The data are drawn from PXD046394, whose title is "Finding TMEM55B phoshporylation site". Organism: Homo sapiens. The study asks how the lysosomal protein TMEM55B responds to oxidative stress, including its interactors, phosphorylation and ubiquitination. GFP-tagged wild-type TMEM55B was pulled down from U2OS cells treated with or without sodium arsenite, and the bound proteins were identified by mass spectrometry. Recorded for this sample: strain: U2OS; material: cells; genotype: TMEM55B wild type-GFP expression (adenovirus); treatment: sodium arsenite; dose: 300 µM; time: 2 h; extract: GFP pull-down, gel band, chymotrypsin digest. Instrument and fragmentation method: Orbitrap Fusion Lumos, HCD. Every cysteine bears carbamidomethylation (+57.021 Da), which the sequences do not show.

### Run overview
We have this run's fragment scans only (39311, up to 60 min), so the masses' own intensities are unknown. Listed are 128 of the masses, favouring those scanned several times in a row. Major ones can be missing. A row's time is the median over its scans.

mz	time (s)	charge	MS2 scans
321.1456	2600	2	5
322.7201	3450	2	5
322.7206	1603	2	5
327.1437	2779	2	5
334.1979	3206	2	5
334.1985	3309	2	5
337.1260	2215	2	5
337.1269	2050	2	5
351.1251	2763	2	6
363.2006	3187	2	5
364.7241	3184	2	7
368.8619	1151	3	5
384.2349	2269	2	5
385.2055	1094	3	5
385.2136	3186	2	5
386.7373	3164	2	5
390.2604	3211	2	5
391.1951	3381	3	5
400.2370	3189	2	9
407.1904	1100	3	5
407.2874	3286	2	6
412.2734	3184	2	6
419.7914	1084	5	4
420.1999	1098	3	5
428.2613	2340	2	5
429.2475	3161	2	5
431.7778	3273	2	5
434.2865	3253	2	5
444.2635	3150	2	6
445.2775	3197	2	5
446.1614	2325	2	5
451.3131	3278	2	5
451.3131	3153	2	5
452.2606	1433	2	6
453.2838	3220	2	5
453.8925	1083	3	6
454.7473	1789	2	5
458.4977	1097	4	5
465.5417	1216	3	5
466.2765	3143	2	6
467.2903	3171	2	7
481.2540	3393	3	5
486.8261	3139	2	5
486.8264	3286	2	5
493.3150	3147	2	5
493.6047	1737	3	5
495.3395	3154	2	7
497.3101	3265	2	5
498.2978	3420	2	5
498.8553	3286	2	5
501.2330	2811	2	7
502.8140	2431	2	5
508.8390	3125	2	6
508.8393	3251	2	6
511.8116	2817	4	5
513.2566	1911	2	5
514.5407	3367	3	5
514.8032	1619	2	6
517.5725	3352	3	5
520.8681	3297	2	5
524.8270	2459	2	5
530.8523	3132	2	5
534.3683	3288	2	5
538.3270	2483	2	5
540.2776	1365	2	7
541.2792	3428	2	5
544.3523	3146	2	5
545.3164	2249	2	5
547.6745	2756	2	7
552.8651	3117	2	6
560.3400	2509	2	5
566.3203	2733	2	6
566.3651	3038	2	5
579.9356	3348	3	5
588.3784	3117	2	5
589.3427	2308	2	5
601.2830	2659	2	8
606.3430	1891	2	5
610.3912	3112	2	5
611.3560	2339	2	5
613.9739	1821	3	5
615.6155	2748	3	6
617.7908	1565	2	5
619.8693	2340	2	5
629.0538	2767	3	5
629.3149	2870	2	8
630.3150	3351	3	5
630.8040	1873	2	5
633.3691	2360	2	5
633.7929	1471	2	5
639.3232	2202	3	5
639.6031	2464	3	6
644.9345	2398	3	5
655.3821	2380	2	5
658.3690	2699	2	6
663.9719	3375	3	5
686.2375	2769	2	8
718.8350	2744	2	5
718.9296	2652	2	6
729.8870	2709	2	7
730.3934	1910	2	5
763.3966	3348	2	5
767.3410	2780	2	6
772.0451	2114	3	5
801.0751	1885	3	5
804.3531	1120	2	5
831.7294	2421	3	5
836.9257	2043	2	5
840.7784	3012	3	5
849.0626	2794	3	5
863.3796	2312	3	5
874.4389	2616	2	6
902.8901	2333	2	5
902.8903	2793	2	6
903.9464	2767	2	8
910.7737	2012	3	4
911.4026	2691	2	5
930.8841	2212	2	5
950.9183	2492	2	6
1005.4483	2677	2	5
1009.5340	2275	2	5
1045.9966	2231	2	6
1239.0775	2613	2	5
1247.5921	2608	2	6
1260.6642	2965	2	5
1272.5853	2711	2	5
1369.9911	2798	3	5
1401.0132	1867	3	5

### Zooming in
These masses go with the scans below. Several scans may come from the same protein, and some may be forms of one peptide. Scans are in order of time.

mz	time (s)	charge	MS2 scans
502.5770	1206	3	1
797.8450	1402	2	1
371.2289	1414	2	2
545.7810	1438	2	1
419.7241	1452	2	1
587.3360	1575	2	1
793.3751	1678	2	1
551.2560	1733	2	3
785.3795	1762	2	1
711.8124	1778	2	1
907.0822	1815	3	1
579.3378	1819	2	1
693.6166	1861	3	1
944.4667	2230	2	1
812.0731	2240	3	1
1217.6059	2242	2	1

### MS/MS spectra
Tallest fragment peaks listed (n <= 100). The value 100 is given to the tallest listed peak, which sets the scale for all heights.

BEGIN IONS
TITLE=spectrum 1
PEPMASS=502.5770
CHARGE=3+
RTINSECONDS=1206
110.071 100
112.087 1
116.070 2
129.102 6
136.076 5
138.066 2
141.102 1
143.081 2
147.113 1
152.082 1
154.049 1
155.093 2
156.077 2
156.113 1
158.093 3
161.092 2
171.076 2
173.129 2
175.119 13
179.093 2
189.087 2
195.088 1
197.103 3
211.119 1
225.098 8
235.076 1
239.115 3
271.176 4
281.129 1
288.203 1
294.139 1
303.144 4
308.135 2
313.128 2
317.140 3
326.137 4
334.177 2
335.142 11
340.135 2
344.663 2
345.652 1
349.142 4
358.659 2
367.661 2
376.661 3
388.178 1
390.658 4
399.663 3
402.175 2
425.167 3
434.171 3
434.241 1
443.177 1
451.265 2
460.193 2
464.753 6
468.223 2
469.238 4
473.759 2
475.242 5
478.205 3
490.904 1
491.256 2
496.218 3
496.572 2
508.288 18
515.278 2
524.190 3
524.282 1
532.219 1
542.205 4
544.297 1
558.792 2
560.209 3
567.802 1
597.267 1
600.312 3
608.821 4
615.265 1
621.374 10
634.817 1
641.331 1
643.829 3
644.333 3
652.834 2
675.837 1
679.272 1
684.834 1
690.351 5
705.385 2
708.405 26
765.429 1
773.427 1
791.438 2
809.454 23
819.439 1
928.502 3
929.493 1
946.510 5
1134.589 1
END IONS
Matches:
- HSM(ox)STHTSIGYIR [99%]
Protein: Teneurin-2 (TENM2, Q9NT68)
Labelled peaks:
  110.071 imm. H
  112.087 imm. R-NH3
  136.076 imm. Y
  158.093 y(1)-NH3
  161.092 int. ST-CO
  171.076 int. ST-H2O
  175.119 y(1)
  189.087 int. ST
  197.103 a(2)
  211.119 int. TH-CO
  225.098 b(2)
  235.076 int. SM(ox)
  239.115 int. TH
  271.176 y(2)-NH3
  288.203 y(2)
  308.135 b(3)-CH4SO
  334.177 int. IGY
  340.135 b(6)-H2O^2
  349.142 b(6)^2
  390.658 b(7)-H2O^2
  399.663 b(7)^2
  434.171 b(8)-H2O^2
  434.241 y(3)-NH3
  443.177 b(8)^2
  451.265 y(3)
  464.753 y(8)-H2O^2
  473.759 y(8)^2
  491.256 y(4)-NH3
  496.218 b(5)-CH4SO
  496.572 precursor-H2O^3
  508.288 y(4)
  515.278 y(9)-H2O^2
  524.282 y(9)^2
  532.219 a(5)
  542.205 b(5)-H2O
  558.792 y(10)-H2O^2
  560.209 b(5)
  567.802 y(10)^2
  621.374 y(5)
  652.834 y(12)-CH4SO^2
  684.834 y(12)^2
  708.405 y(6)
  791.438 y(7)-H2O
  809.454 y(7)
  928.502 y(8)-H2O
  946.510 y(8)
  1134.589 y(10)

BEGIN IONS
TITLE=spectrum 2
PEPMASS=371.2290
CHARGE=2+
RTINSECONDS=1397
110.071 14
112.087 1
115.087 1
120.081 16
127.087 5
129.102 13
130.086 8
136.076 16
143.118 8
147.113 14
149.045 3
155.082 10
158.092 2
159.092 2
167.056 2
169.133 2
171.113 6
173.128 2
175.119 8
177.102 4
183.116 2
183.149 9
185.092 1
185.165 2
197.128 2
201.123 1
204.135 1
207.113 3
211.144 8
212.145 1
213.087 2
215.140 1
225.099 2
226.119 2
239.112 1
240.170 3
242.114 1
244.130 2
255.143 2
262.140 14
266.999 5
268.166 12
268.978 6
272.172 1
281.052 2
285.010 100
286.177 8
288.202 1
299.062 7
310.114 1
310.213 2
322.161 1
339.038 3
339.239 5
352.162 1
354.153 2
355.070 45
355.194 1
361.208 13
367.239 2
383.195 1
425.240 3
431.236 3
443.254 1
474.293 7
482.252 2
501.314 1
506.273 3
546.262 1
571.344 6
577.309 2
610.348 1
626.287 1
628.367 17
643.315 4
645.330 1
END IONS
Matches:
- IGPLVDK [99%]
Protein: Teneurin-2 (TENM2, Q9NT68)
Labelled peaks:
  129.102 y(1)-H2O
  130.086 y(1)-NH3
  143.118 a(2)
  147.113 y(1)
  171.113 b(2)
  240.170 a(3)
  244.130 y(2)-H2O
  262.140 y(2)
  268.166 b(3)
  286.177 y(5)^2
  310.213 int. PLV
  361.208 y(3)
  425.240 int. PLVD
  474.293 y(4)
  571.344 y(5)
  628.367 y(6)

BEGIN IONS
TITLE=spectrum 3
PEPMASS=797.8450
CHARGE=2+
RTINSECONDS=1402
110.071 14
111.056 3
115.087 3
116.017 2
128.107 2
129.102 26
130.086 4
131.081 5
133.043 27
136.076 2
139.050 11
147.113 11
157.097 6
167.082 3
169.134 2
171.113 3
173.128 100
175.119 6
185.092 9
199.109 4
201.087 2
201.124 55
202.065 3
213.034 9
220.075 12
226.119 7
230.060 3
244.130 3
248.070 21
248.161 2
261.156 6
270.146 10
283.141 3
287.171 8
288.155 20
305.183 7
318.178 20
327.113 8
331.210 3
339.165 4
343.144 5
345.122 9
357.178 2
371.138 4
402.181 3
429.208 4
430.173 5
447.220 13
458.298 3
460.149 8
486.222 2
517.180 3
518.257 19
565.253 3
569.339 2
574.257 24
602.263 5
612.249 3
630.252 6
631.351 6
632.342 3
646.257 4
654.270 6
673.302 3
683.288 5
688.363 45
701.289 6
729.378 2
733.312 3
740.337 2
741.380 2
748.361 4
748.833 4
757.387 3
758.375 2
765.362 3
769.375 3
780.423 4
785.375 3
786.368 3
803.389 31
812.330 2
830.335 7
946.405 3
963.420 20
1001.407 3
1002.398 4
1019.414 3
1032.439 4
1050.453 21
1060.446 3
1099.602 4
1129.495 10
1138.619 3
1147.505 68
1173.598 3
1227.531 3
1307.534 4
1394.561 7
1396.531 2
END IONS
Matches:
- SISCPSCN(deam)GLAEGNK [99%]
Protein: Teneurin-2 (TENM2, Q9NT68)
Labelled peaks:
  129.102 y(1)-H2O
  130.086 y(1)-NH3
  133.043 imm. C(cam)
  147.113 y(1)
  157.097 int. PS-CO
  167.082 int. PS-H2O
  171.113 int. GL
  173.128 a(2)
  185.092 int. PS
  201.087 int. AE
  201.124 b(2)
  220.075 int. SC-CO
  230.060 int. SC-H2O
  244.130 y(2)-NH3
  248.070 int. SC
  261.156 y(2)
  270.146 b(3)-H2O
  288.155 b(3)
  318.178 y(3)
  327.113 int. SCP-H2O
  345.122 int. SCP
  357.178 int. N(deam)GLA
  429.208 y(4)-H2O
  430.173 b(4)-H2O
  447.220 y(4)
  460.149 int. PSCN(deam)
  518.257 y(5)
  565.253 y(11)-H2O^2
  574.257 y(11)^2
  630.252 int. PSCN(deam)GL
  654.270 y(12)^2
  688.363 y(7)
  785.375 y(8)-H2O
  786.368 y(8)-NH3
  803.389 y(8)
  963.420 y(9)
  1032.439 y(10)-H2O
  1050.453 y(10)
  1129.495 y(11)-H2O
  1147.505 y(11)
  1307.534 y(12)
  1394.561 y(13)

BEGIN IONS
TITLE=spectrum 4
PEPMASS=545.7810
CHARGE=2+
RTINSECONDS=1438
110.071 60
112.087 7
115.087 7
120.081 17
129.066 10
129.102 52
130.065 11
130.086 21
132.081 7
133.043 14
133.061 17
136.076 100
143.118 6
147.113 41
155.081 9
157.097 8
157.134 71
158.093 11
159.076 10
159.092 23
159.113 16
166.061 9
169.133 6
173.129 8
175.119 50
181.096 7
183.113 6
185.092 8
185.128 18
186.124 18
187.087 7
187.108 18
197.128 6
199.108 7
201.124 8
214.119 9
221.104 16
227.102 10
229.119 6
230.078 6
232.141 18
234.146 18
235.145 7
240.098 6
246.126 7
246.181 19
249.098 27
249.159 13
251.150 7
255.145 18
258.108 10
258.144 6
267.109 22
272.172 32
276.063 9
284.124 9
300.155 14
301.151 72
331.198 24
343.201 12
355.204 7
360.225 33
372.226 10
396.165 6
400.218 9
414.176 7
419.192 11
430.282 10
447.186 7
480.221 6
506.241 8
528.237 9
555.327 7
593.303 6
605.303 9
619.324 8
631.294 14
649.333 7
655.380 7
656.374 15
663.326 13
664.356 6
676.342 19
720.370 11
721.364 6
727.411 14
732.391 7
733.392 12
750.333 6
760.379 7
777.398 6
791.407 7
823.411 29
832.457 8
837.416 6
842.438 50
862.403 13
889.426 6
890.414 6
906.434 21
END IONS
Matches:
- AIDATLM(ox)SPR [99%]
Protein: Teneurin-2 (TENM2, Q9NT68)
Labelled peaks:
  112.087 imm. R-NH3
  157.134 a(2)
  158.093 y(1)-NH3
  175.119 y(1)
  185.128 b(2)
  255.145 y(2)-NH3
  272.172 y(2)
  300.155 b(3)
  506.241 y(4)
  555.327 y(5)-CH4SO
  619.324 y(5)
  656.374 y(6)-CH4SO
  720.370 y(6)
  727.411 y(7)-CH4SO
  791.407 y(7)
  842.438 y(8)-CH4SO
  906.434 y(8)

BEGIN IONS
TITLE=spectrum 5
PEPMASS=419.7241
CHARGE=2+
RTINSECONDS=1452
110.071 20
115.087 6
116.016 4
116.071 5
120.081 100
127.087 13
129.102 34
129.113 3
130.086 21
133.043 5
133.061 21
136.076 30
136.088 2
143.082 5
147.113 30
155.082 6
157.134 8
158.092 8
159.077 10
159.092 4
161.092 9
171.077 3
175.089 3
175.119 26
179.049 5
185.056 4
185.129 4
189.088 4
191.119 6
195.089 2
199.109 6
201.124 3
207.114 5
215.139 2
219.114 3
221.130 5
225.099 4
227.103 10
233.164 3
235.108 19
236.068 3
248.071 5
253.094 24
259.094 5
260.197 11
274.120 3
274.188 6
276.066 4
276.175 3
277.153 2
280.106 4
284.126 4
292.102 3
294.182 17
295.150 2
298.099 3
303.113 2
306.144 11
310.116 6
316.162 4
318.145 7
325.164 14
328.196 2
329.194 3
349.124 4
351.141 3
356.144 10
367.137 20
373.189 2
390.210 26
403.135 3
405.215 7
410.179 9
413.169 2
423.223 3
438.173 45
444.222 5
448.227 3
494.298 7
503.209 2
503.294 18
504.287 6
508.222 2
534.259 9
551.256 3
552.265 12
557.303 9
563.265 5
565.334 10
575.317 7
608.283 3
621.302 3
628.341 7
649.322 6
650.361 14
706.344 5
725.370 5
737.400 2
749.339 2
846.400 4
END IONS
Matches:
- TSFLGTGR [99%]
Protein: Teneurin-2 (TENM2, Q9NT68)
Labelled peaks:
  120.081 imm. F
  129.113 imm. R
  158.092 y(1)-NH3
  161.092 a(2)
  171.077 b(2)-H2O
  175.119 y(1)
  189.088 b(2)
  316.162 y(3)-NH3
  318.145 b(3)-H2O
  373.189 y(4)-NH3
  390.210 y(4)
  405.215 int. SFLG
  503.294 y(5)
  650.361 y(6)
  737.400 y(7)
Probable second peptide in the scan: DHGGALGPEEFK (3+, m/z 419.53): y(1) 147.113, b(2) 253.094, y(2) 294.182, b(3) 310.116, b(4) 367.137, y(3) 423.223, b(5) 438.173, b(6) 551.256, y(4) 552.265, b(7) 608.283, y(5) 649.322, y(6) 706.344

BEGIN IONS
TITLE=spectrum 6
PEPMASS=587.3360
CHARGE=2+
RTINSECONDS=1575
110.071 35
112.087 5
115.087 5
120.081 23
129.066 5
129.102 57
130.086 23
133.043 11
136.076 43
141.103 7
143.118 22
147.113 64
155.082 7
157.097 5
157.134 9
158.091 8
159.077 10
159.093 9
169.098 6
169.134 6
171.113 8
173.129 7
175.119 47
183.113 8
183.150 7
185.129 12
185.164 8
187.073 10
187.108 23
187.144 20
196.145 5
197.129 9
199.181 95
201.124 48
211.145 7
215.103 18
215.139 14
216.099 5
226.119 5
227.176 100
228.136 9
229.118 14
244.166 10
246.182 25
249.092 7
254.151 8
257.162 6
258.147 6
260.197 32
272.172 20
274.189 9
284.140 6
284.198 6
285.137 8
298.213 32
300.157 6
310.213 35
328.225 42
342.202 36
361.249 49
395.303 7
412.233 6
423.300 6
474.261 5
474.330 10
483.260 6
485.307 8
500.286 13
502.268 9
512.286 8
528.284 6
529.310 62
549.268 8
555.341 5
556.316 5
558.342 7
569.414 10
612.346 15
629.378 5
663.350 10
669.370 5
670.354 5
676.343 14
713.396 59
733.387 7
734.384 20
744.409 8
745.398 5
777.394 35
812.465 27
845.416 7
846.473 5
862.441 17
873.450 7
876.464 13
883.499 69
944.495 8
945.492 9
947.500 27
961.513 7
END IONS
Matches:
- LLAVTM(ox)PSVAR [98%]
Protein: Teneurin-2 (TENM2, Q9NT68)
Labelled peaks:
  112.087 imm. R-NH3
  158.091 y(1)-NH3
  175.119 y(1)
  199.181 a(2)
  227.176 b(2)
  258.147 int. SVA
  284.198 int. LAV
  298.213 b(3)
  512.286 y(5)-NH3
  529.310 y(5)
  555.341 precursor-CH4SO^2
  612.346 y(6)-CH4SO
  676.343 y(6)
  713.396 y(7)-CH4SO
  777.394 y(7)
  812.465 y(8)-CH4SO
  876.464 y(8)
  883.499 y(9)-CH4SO
  947.500 y(9)
Probable second peptide in the scan: DLAEDAPWKK (2+, m/z 586.80): y(1) 147.113, b(2) 229.118, b(3) 300.157, y(4) 558.342, y(5) 629.378, y(6) 744.409, y(7) 873.450

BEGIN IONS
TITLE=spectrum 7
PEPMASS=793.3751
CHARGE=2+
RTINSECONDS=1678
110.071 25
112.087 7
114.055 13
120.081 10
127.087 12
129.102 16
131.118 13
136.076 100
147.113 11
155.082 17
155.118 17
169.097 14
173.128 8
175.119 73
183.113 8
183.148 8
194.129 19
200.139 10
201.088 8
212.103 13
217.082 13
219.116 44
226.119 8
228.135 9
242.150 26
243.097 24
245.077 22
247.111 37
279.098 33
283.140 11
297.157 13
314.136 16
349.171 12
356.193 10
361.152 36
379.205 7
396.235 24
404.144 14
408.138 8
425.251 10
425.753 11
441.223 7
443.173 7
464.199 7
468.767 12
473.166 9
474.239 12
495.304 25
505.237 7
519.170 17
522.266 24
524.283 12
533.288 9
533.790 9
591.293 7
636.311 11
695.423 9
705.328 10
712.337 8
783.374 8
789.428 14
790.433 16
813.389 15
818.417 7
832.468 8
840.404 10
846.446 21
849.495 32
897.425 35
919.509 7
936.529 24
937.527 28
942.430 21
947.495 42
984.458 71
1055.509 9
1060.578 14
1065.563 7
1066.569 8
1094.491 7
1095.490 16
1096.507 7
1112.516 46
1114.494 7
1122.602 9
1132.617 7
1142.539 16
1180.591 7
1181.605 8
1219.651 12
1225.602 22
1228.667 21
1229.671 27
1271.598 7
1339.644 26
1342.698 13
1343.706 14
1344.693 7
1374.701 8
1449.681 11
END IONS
Matches:
- M(ox)VNLQSGGFSCTIR [99%]
Protein: Teneurin-2 (TENM2, Q9NT68)
Labelled peaks:
  112.087 imm. R-NH3
  120.081 imm. F
  175.119 y(1)
  183.113 b(2)-CH4SO
  219.116 a(2)
  247.111 b(2)
  297.157 b(3)-CH4SO
  361.152 b(3)
  474.239 b(4)
  636.311 y(5)
  840.404 y(7)
  897.425 y(8)
  984.458 y(9)
  1095.490 y(10)-NH3
  1112.516 y(10)
  1225.602 y(11)
  1339.644 y(12)
Probable second peptide in the scan: LQNPAITGPAVPYSR (2+, m/z 792.43): b(2) 242.150, b(3) 356.193, y(4) 522.266, b(5) 524.283, y(7) 789.428, y(8) 846.446, y(9) 947.495, y(10) 1060.578, y(12) 1228.667

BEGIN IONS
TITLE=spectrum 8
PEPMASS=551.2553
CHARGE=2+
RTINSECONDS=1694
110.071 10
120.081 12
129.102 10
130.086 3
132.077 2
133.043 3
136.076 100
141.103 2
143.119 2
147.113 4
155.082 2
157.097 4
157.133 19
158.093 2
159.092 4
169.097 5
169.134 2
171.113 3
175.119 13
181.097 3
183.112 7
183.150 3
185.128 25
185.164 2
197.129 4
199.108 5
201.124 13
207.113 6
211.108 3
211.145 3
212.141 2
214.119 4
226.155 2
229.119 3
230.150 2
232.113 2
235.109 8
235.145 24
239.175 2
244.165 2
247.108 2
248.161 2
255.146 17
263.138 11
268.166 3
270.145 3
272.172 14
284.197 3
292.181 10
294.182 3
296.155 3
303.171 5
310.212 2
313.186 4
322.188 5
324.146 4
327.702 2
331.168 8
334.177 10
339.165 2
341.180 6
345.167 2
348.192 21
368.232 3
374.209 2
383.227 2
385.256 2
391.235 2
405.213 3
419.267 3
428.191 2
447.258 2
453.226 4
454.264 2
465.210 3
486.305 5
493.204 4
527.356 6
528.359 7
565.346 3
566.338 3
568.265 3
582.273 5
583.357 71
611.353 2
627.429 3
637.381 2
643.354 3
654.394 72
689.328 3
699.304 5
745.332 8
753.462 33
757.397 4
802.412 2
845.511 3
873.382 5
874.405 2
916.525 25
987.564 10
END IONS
Matches:
- EVQYEMFR [99%]
Protein: Teneurin-2 (TENM2, Q9NT68)
Labelled peaks:
  120.081 imm. F
  136.076 imm. Y
  158.093 y(1)-NH3
  175.119 y(1)
  201.124 a(2)
  211.108 b(2)-H2O
  229.119 b(2)
  322.188 y(2)
  339.165 b(3)-H2O
  428.191 y(6)-H2O^2
  453.226 y(3)
  582.273 y(4)
  745.332 y(5)
  873.382 y(6)
Probable second peptide in the scan: LAYVAPTIPR (2+, m/z 550.83): b(2) 185.128, y(2) 272.172, b(3) 348.192, y(3) 385.256, b(4) 447.258, y(4) 486.305, y(5) 583.357, y(6) 654.394, y(7) 753.462, y(8) 916.525, y(9) 987.564

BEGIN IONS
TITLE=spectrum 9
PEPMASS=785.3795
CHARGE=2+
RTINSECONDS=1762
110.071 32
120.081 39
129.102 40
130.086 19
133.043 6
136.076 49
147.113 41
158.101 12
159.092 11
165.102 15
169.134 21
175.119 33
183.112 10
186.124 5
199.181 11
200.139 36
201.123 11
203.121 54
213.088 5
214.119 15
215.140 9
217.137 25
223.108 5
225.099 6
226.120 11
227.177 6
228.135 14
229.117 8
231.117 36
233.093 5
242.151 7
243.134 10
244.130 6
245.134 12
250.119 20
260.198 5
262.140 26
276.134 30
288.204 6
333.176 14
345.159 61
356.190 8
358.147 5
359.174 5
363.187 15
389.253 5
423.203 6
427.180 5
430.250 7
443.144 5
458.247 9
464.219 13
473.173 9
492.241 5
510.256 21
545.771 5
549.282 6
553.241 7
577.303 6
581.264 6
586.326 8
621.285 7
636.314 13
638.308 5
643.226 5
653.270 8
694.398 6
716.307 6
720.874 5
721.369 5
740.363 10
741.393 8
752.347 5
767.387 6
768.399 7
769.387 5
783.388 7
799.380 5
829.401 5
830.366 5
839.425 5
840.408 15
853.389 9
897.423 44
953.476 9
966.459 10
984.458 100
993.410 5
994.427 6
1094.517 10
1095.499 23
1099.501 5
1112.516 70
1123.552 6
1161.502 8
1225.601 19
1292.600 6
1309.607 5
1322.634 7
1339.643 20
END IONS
Relative to scan 7, the neutral mass is about 15.99 Da lighter. Shared peaks include that scan's y(1), y(5), y(7), y(8), y(9), y(10), y(11) and y(12). Shifted by that mass: that scan's b(2) to 231.117, b(3) to 345.159, b(4) to 458.247.
Matches:
- MVNLQSGGFSCTIR [99%]
Protein: Teneurin-2 (TENM2, Q9NT68)
Labelled peaks:
  120.081 imm. F
  133.043 imm. C(cam)
  175.119 y(1)
  186.124 int. VN-CO
  200.139 int. NL-CO
  203.121 a(2)
  214.119 int. VN
  215.140 int. TI
  228.135 int. NL
  231.117 b(2)
  242.151 int. LQ
  288.204 y(2)
  345.159 b(3)
  389.253 y(3)
  430.250 a(4)
  458.247 b(4)
  549.282 y(4)
  636.314 y(5)
  783.388 y(6)
  840.408 y(7)
  897.423 y(8)
  984.458 y(9)
  1095.499 y(10)-NH3
  1112.516 y(10)
  1225.601 y(11)
  1339.643 y(12)

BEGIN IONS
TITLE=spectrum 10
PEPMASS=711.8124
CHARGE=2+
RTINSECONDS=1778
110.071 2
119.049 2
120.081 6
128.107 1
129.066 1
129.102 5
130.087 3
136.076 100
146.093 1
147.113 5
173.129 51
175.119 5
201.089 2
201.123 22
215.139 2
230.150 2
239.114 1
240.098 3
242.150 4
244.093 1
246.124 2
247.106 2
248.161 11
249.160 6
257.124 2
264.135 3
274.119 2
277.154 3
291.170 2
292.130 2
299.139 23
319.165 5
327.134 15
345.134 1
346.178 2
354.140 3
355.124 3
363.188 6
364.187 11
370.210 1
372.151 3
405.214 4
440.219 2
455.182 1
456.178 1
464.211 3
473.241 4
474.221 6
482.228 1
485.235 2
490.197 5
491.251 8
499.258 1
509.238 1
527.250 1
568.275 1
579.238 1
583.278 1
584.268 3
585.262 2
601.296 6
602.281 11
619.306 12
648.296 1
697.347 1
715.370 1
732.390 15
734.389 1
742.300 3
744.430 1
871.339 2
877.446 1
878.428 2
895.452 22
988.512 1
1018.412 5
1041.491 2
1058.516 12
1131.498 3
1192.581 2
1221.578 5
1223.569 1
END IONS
Matches:
- QYIFEYDSSDR [99%]
Protein: Teneurin-2 (TENM2, Q9NT68)
Labelled peaks:
  120.081 imm. F
  136.076 imm. Y
  175.119 y(1)
  264.135 a(2)
  274.119 b(2)-H2O
  292.130 b(2)
  405.214 b(3)
  464.211 y(4)
  579.238 y(5)
  742.300 y(6)
  871.339 y(7)
  1018.412 y(8)
  1131.498 y(9)

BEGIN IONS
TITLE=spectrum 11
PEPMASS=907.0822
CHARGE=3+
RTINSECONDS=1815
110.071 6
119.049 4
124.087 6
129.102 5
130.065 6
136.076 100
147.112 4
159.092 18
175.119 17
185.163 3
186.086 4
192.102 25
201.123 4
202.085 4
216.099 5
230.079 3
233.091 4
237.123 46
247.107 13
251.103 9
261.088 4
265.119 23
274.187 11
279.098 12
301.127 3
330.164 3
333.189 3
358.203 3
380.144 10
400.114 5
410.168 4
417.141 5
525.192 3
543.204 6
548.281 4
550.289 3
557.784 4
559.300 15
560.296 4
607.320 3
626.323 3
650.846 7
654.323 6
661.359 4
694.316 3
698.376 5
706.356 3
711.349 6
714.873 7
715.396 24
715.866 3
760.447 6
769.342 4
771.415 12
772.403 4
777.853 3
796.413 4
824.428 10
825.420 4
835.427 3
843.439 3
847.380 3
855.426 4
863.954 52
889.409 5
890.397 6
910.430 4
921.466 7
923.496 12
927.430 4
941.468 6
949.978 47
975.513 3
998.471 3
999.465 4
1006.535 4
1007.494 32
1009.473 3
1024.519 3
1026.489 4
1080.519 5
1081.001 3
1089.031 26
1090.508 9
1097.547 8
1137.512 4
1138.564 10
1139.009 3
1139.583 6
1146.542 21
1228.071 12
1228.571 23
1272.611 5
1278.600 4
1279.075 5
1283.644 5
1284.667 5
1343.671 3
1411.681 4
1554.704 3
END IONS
Matches:
- YTYDYDGDGQLQSVAVNDRPTWR [99%]
Protein: Teneurin-2 (TENM2, Q9NT68)
Labelled peaks:
  136.076 imm. Y
  159.092 imm. W
  175.119 y(1)
  186.086 int. GQ
  216.099 int. QS
  230.079 int. ND
  237.123 a(2)
  247.107 b(2)-H2O
  251.103 int. YD-CO
  265.119 b(2)
  279.098 int. YD
  358.203 y(5)^2
  380.144 int. TYD
  410.168 b(3)-H2O
  525.192 b(4)-H2O
  543.204 b(4)
  557.784 y(9)^2
  559.300 y(4)
  607.320 y(10)^2
  650.846 y(11)^2
  698.376 y(5)-NH3
  706.356 y(12)-NH3^2
  714.873 y(12)^2
  715.396 y(5)
  771.415 y(13)^2
  855.426 y(15)-NH3^2
  863.954 y(15)^2
  921.466 y(16)^2
  927.430 y(7)-NH3
  941.468 y(17)-NH3^2
  949.978 y(17)^2
  998.471 y(18)-H2O^2
  1007.494 y(18)^2
  1080.519 y(19)-NH3^2
  1089.031 y(19)^2
  1097.547 y(9)-NH3
  1137.512 y(20)-H2O^2
  1146.542 y(20)^2
  1228.071 y(21)^2
  1228.571 y(21)^2+i
  1278.600 y(22)^2
  1283.644 y(11)-NH3

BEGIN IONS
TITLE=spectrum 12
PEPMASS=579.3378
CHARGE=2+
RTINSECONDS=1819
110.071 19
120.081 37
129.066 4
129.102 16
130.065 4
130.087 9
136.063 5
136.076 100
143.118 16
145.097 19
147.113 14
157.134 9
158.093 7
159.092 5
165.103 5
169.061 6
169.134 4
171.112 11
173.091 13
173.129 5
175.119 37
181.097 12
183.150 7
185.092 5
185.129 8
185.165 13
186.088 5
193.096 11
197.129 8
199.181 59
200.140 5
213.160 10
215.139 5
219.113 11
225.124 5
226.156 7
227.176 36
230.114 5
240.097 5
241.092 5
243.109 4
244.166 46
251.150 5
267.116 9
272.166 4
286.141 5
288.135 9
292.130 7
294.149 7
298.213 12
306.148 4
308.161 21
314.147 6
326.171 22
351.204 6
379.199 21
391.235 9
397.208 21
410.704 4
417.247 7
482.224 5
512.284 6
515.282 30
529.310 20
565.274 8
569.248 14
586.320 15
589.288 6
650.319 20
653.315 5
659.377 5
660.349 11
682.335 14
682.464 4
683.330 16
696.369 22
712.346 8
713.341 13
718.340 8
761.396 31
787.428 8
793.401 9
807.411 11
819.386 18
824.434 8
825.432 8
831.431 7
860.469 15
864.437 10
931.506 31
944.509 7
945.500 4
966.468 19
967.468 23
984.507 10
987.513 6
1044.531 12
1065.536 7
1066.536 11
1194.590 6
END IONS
Against scan 6, this peptide measures about 16.00 Da lighter. Recurring here: that scan's b(2), b(3), y(1) and y(5). Moved by the same mass: scan 6's y(6) to 660.349, y(7) to 761.396, y(8) to 860.469, y(9) to 931.506.
Matches:
- LLAVTMPSVAR [99%]
Protein: Teneurin-2 (TENM2, Q9NT68)
Labelled peaks:
  158.093 y(1)-NH3
  175.119 y(1)
  199.181 a(2)
  227.176 b(2)
  298.213 b(3)
  512.284 y(5)-NH3
  529.310 y(5)
  660.349 y(6)
  761.396 y(7)
  860.469 y(8)
  931.506 y(9)
Probable second peptide in the scan: LLANQQVFHISCFR (3+, m/z 578.30): y(4) 569.248, y(5) 682.335, y(7) 966.468, y(8) 1065.536

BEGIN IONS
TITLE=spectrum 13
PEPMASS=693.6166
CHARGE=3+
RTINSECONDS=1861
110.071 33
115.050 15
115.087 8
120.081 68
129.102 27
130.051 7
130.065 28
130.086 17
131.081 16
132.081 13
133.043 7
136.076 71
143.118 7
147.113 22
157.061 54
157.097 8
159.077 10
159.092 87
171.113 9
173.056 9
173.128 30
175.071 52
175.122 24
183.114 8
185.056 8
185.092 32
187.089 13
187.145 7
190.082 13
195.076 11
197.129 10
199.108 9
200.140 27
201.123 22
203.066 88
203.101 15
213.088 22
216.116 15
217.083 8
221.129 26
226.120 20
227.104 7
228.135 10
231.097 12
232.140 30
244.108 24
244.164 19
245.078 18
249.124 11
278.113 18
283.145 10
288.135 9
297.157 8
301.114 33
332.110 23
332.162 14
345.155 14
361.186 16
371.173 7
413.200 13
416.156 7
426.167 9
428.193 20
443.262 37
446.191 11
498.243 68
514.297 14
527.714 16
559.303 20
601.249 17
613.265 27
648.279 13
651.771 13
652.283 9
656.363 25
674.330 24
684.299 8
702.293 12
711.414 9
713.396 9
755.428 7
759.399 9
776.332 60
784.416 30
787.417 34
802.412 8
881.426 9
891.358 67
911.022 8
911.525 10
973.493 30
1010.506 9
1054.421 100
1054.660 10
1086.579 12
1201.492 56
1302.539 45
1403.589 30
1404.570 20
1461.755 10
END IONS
Matches:
- SDETGWTTFYDYDHEGR [99%]
Protein: Teneurin-2 (TENM2, Q9NT68)
Labelled peaks:
  110.071 imm. H
  120.081 imm. F
  131.081 int. TG-CO
  136.076 imm. Y
  159.077 int. TG
  159.092 imm. W
  175.071 a(2)
  175.122 y(1)
  185.056 b(2)-H2O
  185.092 int. TT-H2O
  203.066 b(2)
  203.101 int. TT
  213.088 int. ET-H2O
  217.083 int. DE-CO
  221.129 int. TF-CO
  231.097 int. ET
  232.140 y(2)
  244.108 int. GW
  245.078 int. DE
  249.124 int. TF
  288.135 int. WT
  332.110 b(3)
  345.155 int. TGW
  361.186 y(3)
  416.156 int. YDH
  426.167 int. FYD
  498.243 y(4)
  527.714 y(8)^2
  601.249 y(9)^2
  613.265 y(5)
  651.771 y(10)^2
  702.293 y(11)^2
  776.332 y(6)
  891.358 y(7)
  1054.421 y(8)
  1201.492 y(9)
  1302.539 y(10)
  1403.589 y(11)

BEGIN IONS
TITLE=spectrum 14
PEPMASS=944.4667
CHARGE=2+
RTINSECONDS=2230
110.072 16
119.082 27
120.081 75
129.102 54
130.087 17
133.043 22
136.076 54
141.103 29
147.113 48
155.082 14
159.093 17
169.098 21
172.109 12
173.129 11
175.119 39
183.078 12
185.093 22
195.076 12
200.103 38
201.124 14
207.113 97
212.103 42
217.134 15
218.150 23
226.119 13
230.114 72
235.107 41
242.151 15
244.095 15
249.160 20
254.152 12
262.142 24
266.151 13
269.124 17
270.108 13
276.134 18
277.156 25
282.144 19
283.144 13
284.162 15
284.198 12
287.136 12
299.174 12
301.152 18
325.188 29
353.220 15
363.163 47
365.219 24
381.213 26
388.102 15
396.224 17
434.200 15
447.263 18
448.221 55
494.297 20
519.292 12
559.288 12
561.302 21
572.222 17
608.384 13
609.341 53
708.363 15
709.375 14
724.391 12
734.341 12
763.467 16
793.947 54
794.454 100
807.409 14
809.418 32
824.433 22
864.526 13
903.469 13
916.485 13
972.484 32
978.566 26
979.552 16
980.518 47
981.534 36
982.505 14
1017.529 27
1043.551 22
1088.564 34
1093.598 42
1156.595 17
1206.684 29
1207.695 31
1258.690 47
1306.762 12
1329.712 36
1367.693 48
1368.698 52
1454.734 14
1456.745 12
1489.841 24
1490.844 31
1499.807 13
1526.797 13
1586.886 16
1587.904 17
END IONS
Matches:
- SFQASPNLAYTFIWDK [99%]
Protein: Teneurin-2 (TENM2, Q9NT68)
Labelled peaks:
  120.081 imm. F
  129.102 y(1)-H2O
  130.087 y(1)-NH3
  136.076 imm. Y
  147.113 y(1)
  159.093 imm. W
  207.113 a(2)
  235.107 b(2)
  262.142 y(2)
  269.124 int. QAS-H2O
  287.136 int. QAS
  299.174 int. NLA
  325.188 int. PNL
  363.163 b(3)
  396.224 int. PNLA
  434.200 b(4)
  448.221 y(3)
  559.288 int. PNLAY
  561.302 y(4)
  708.363 y(5)
  809.418 y(6)
  972.484 y(7)
  1156.595 y(9)
  1367.693 y(11)
  1368.698 y(11)+i
  1454.734 y(12)
Probable second peptide in the scan: TQAPPSVILGVTNPFFAK (2+, m/z 944.02): y(2) 218.150, b(2) 230.114, b(3) 301.152, y(3) 365.219, y(5) 609.341, y(7) 824.433, y(9) 980.518, y(10) 1093.598, y(11) 1206.684, y(14) 1489.841, y(15) 1586.886

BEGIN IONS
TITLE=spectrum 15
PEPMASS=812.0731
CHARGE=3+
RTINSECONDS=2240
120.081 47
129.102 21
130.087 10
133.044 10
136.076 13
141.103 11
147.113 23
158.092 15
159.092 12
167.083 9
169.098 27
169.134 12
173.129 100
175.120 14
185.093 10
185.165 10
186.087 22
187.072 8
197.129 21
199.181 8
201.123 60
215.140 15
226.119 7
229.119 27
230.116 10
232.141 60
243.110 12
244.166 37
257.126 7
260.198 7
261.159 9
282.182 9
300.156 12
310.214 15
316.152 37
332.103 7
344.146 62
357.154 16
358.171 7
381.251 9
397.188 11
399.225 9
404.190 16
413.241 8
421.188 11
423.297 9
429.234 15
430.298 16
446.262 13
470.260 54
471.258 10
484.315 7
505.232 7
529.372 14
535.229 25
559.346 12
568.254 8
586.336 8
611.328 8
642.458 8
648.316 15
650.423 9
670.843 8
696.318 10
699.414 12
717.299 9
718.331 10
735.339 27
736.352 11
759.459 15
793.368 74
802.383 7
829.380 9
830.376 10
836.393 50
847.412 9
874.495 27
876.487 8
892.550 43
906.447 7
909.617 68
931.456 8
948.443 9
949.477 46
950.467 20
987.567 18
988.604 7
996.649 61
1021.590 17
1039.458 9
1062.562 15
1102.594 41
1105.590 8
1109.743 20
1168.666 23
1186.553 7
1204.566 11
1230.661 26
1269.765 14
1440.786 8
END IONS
Matches:
- GTGENQFLTQQPAIITSIMGN(deam)GR [98%]
Protein: Teneurin-2 (TENM2, Q9NT68)
Labelled peaks:
  120.081 imm. F
  158.092 y(1)-NH3
  175.120 y(1)
  232.141 y(2)
  282.182 int. PAI
  358.171 int. TQQ
  404.190 y(4)
  471.258 int. LTQQ
  535.229 y(5)
  648.316 y(6)
  735.339 y(7)
  829.380 b(8)-H2O
  830.376 b(8)-NH3
  836.393 y(8)
  948.443 b(9)
  949.477 y(9)
  1062.562 y(10)
  1186.553 b(11)-H2O
  1204.566 b(11)
  1230.661 y(12)

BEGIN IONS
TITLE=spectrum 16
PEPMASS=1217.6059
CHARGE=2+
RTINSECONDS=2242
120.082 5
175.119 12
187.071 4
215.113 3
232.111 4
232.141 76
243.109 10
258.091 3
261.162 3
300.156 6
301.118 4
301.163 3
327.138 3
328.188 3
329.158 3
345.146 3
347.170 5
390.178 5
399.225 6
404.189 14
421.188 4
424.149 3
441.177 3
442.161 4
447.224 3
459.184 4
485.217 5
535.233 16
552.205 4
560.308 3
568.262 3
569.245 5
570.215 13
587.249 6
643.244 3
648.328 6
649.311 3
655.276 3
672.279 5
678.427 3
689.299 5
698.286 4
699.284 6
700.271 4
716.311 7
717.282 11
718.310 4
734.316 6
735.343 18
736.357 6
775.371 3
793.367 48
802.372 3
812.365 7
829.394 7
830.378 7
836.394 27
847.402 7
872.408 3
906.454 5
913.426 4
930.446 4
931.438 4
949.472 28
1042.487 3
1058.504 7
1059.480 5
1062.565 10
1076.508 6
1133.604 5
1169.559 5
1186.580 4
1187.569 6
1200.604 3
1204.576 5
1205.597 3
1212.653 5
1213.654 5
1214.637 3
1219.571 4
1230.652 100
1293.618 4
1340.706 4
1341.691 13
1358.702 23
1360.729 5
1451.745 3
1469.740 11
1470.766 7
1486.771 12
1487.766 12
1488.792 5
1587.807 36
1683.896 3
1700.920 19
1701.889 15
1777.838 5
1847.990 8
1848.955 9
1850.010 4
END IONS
Same neutral mass as scan 15, at another charge and at about the same time. Shared peaks include that scan's y(2), y(4), y(5), y(7), y(8), y(9), y(10) and y(12).
Matches:
- GTGENQFLTQQPAIITSIMGN(deam)GR [99%]
Protein: Teneurin-2 (TENM2, Q9NT68)
Labelled peaks:
  120.082 imm. F
  175.119 y(1)
  187.071 int. GE
  215.113 y(2)-NH3
  232.141 y(2)
  243.109 int. NQ
  261.162 int. FL
  301.118 int. GEN
  329.158 y(3)-H2O
  345.146 b(4)
  347.170 y(3)
  390.178 int. NQF
  404.189 y(4)
  441.177 b(5)-H2O
  442.161 b(5)-NH3
  459.184 b(5)
  535.233 y(5)
  570.215 b(6)-NH3
  587.249 b(6)
  716.311 b(7)-H2O
  717.282 b(7)-NH3
  718.310 y(7)-NH3
  734.316 b(7)
  735.343 y(7)
  829.394 b(8)-H2O
  830.378 b(8)-NH3
  836.394 y(8)
  847.402 b(8)
  930.446 b(9)-H2O
  949.472 y(9)
  1058.504 b(10)-H2O
  1059.480 b(10)-NH3
  1062.565 y(10)
  1076.508 b(10)
  1133.604 y(11)
  1204.576 b(11)
  1212.653 y(12)-H2O
  1213.654 y(12)-H2O+i
  1230.652 y(12)
  1340.706 y(13)-H2O
  1341.691 y(13)-NH3
  1358.702 y(13)
  1469.740 y(14)-NH3
  1486.771 y(14)
  1487.766 y(14)+i
  1587.807 y(15)
  1683.896 y(16)-NH3
  1700.920 y(16)
  1847.990 y(17)

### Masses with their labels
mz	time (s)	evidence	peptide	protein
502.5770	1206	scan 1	HSM(ox)STHTSIGYIR	TENM2
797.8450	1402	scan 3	SISCPSCN(deam)GLAEGNK	TENM2
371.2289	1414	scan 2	IGPLVDK	TENM2
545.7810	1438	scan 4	AIDATLM(ox)SPR	TENM2
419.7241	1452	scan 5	TSFLGTGR	TENM2
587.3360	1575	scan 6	LLAVTM(ox)PSVAR	TENM2
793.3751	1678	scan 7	M(ox)VNLQSGGFSCTIR	TENM2
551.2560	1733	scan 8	EVQYEMFR	TENM2
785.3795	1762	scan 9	MVNLQSGGFSCTIR	TENM2
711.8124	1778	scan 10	QYIFEYDSSDR	TENM2
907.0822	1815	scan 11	YTYDYDGDGQLQSVAVNDRPTWR	TENM2
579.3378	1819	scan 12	LLAVTMPSVAR	TENM2
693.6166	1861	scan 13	SDETGWTTFYDYDHEGR	TENM2
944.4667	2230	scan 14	SFQASPNLAYTFIWDK	TENM2
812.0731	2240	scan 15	GTGENQFLTQQPAIITSIMGN(deam)GR	TENM2
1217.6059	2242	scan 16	GTGENQFLTQQPAIITSIMGN(deam)GR	TENM2

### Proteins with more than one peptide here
- Scans 1, 2, 3, 4, 5, 6, 7, 8, 9, 10, 11, 12, 13, 14, 15 and 16: 13 peptides of Teneurin-2 (TENM2, Q9NT68). These scans cover residues 1113-1128, 1197-1219, 1222-1236, 1350-1359, 1693-1709, 1950-1984, 2009-2016, 2051-2064, 2068-2074, 2162-2169 and 2201-2223 of its 2774 residues.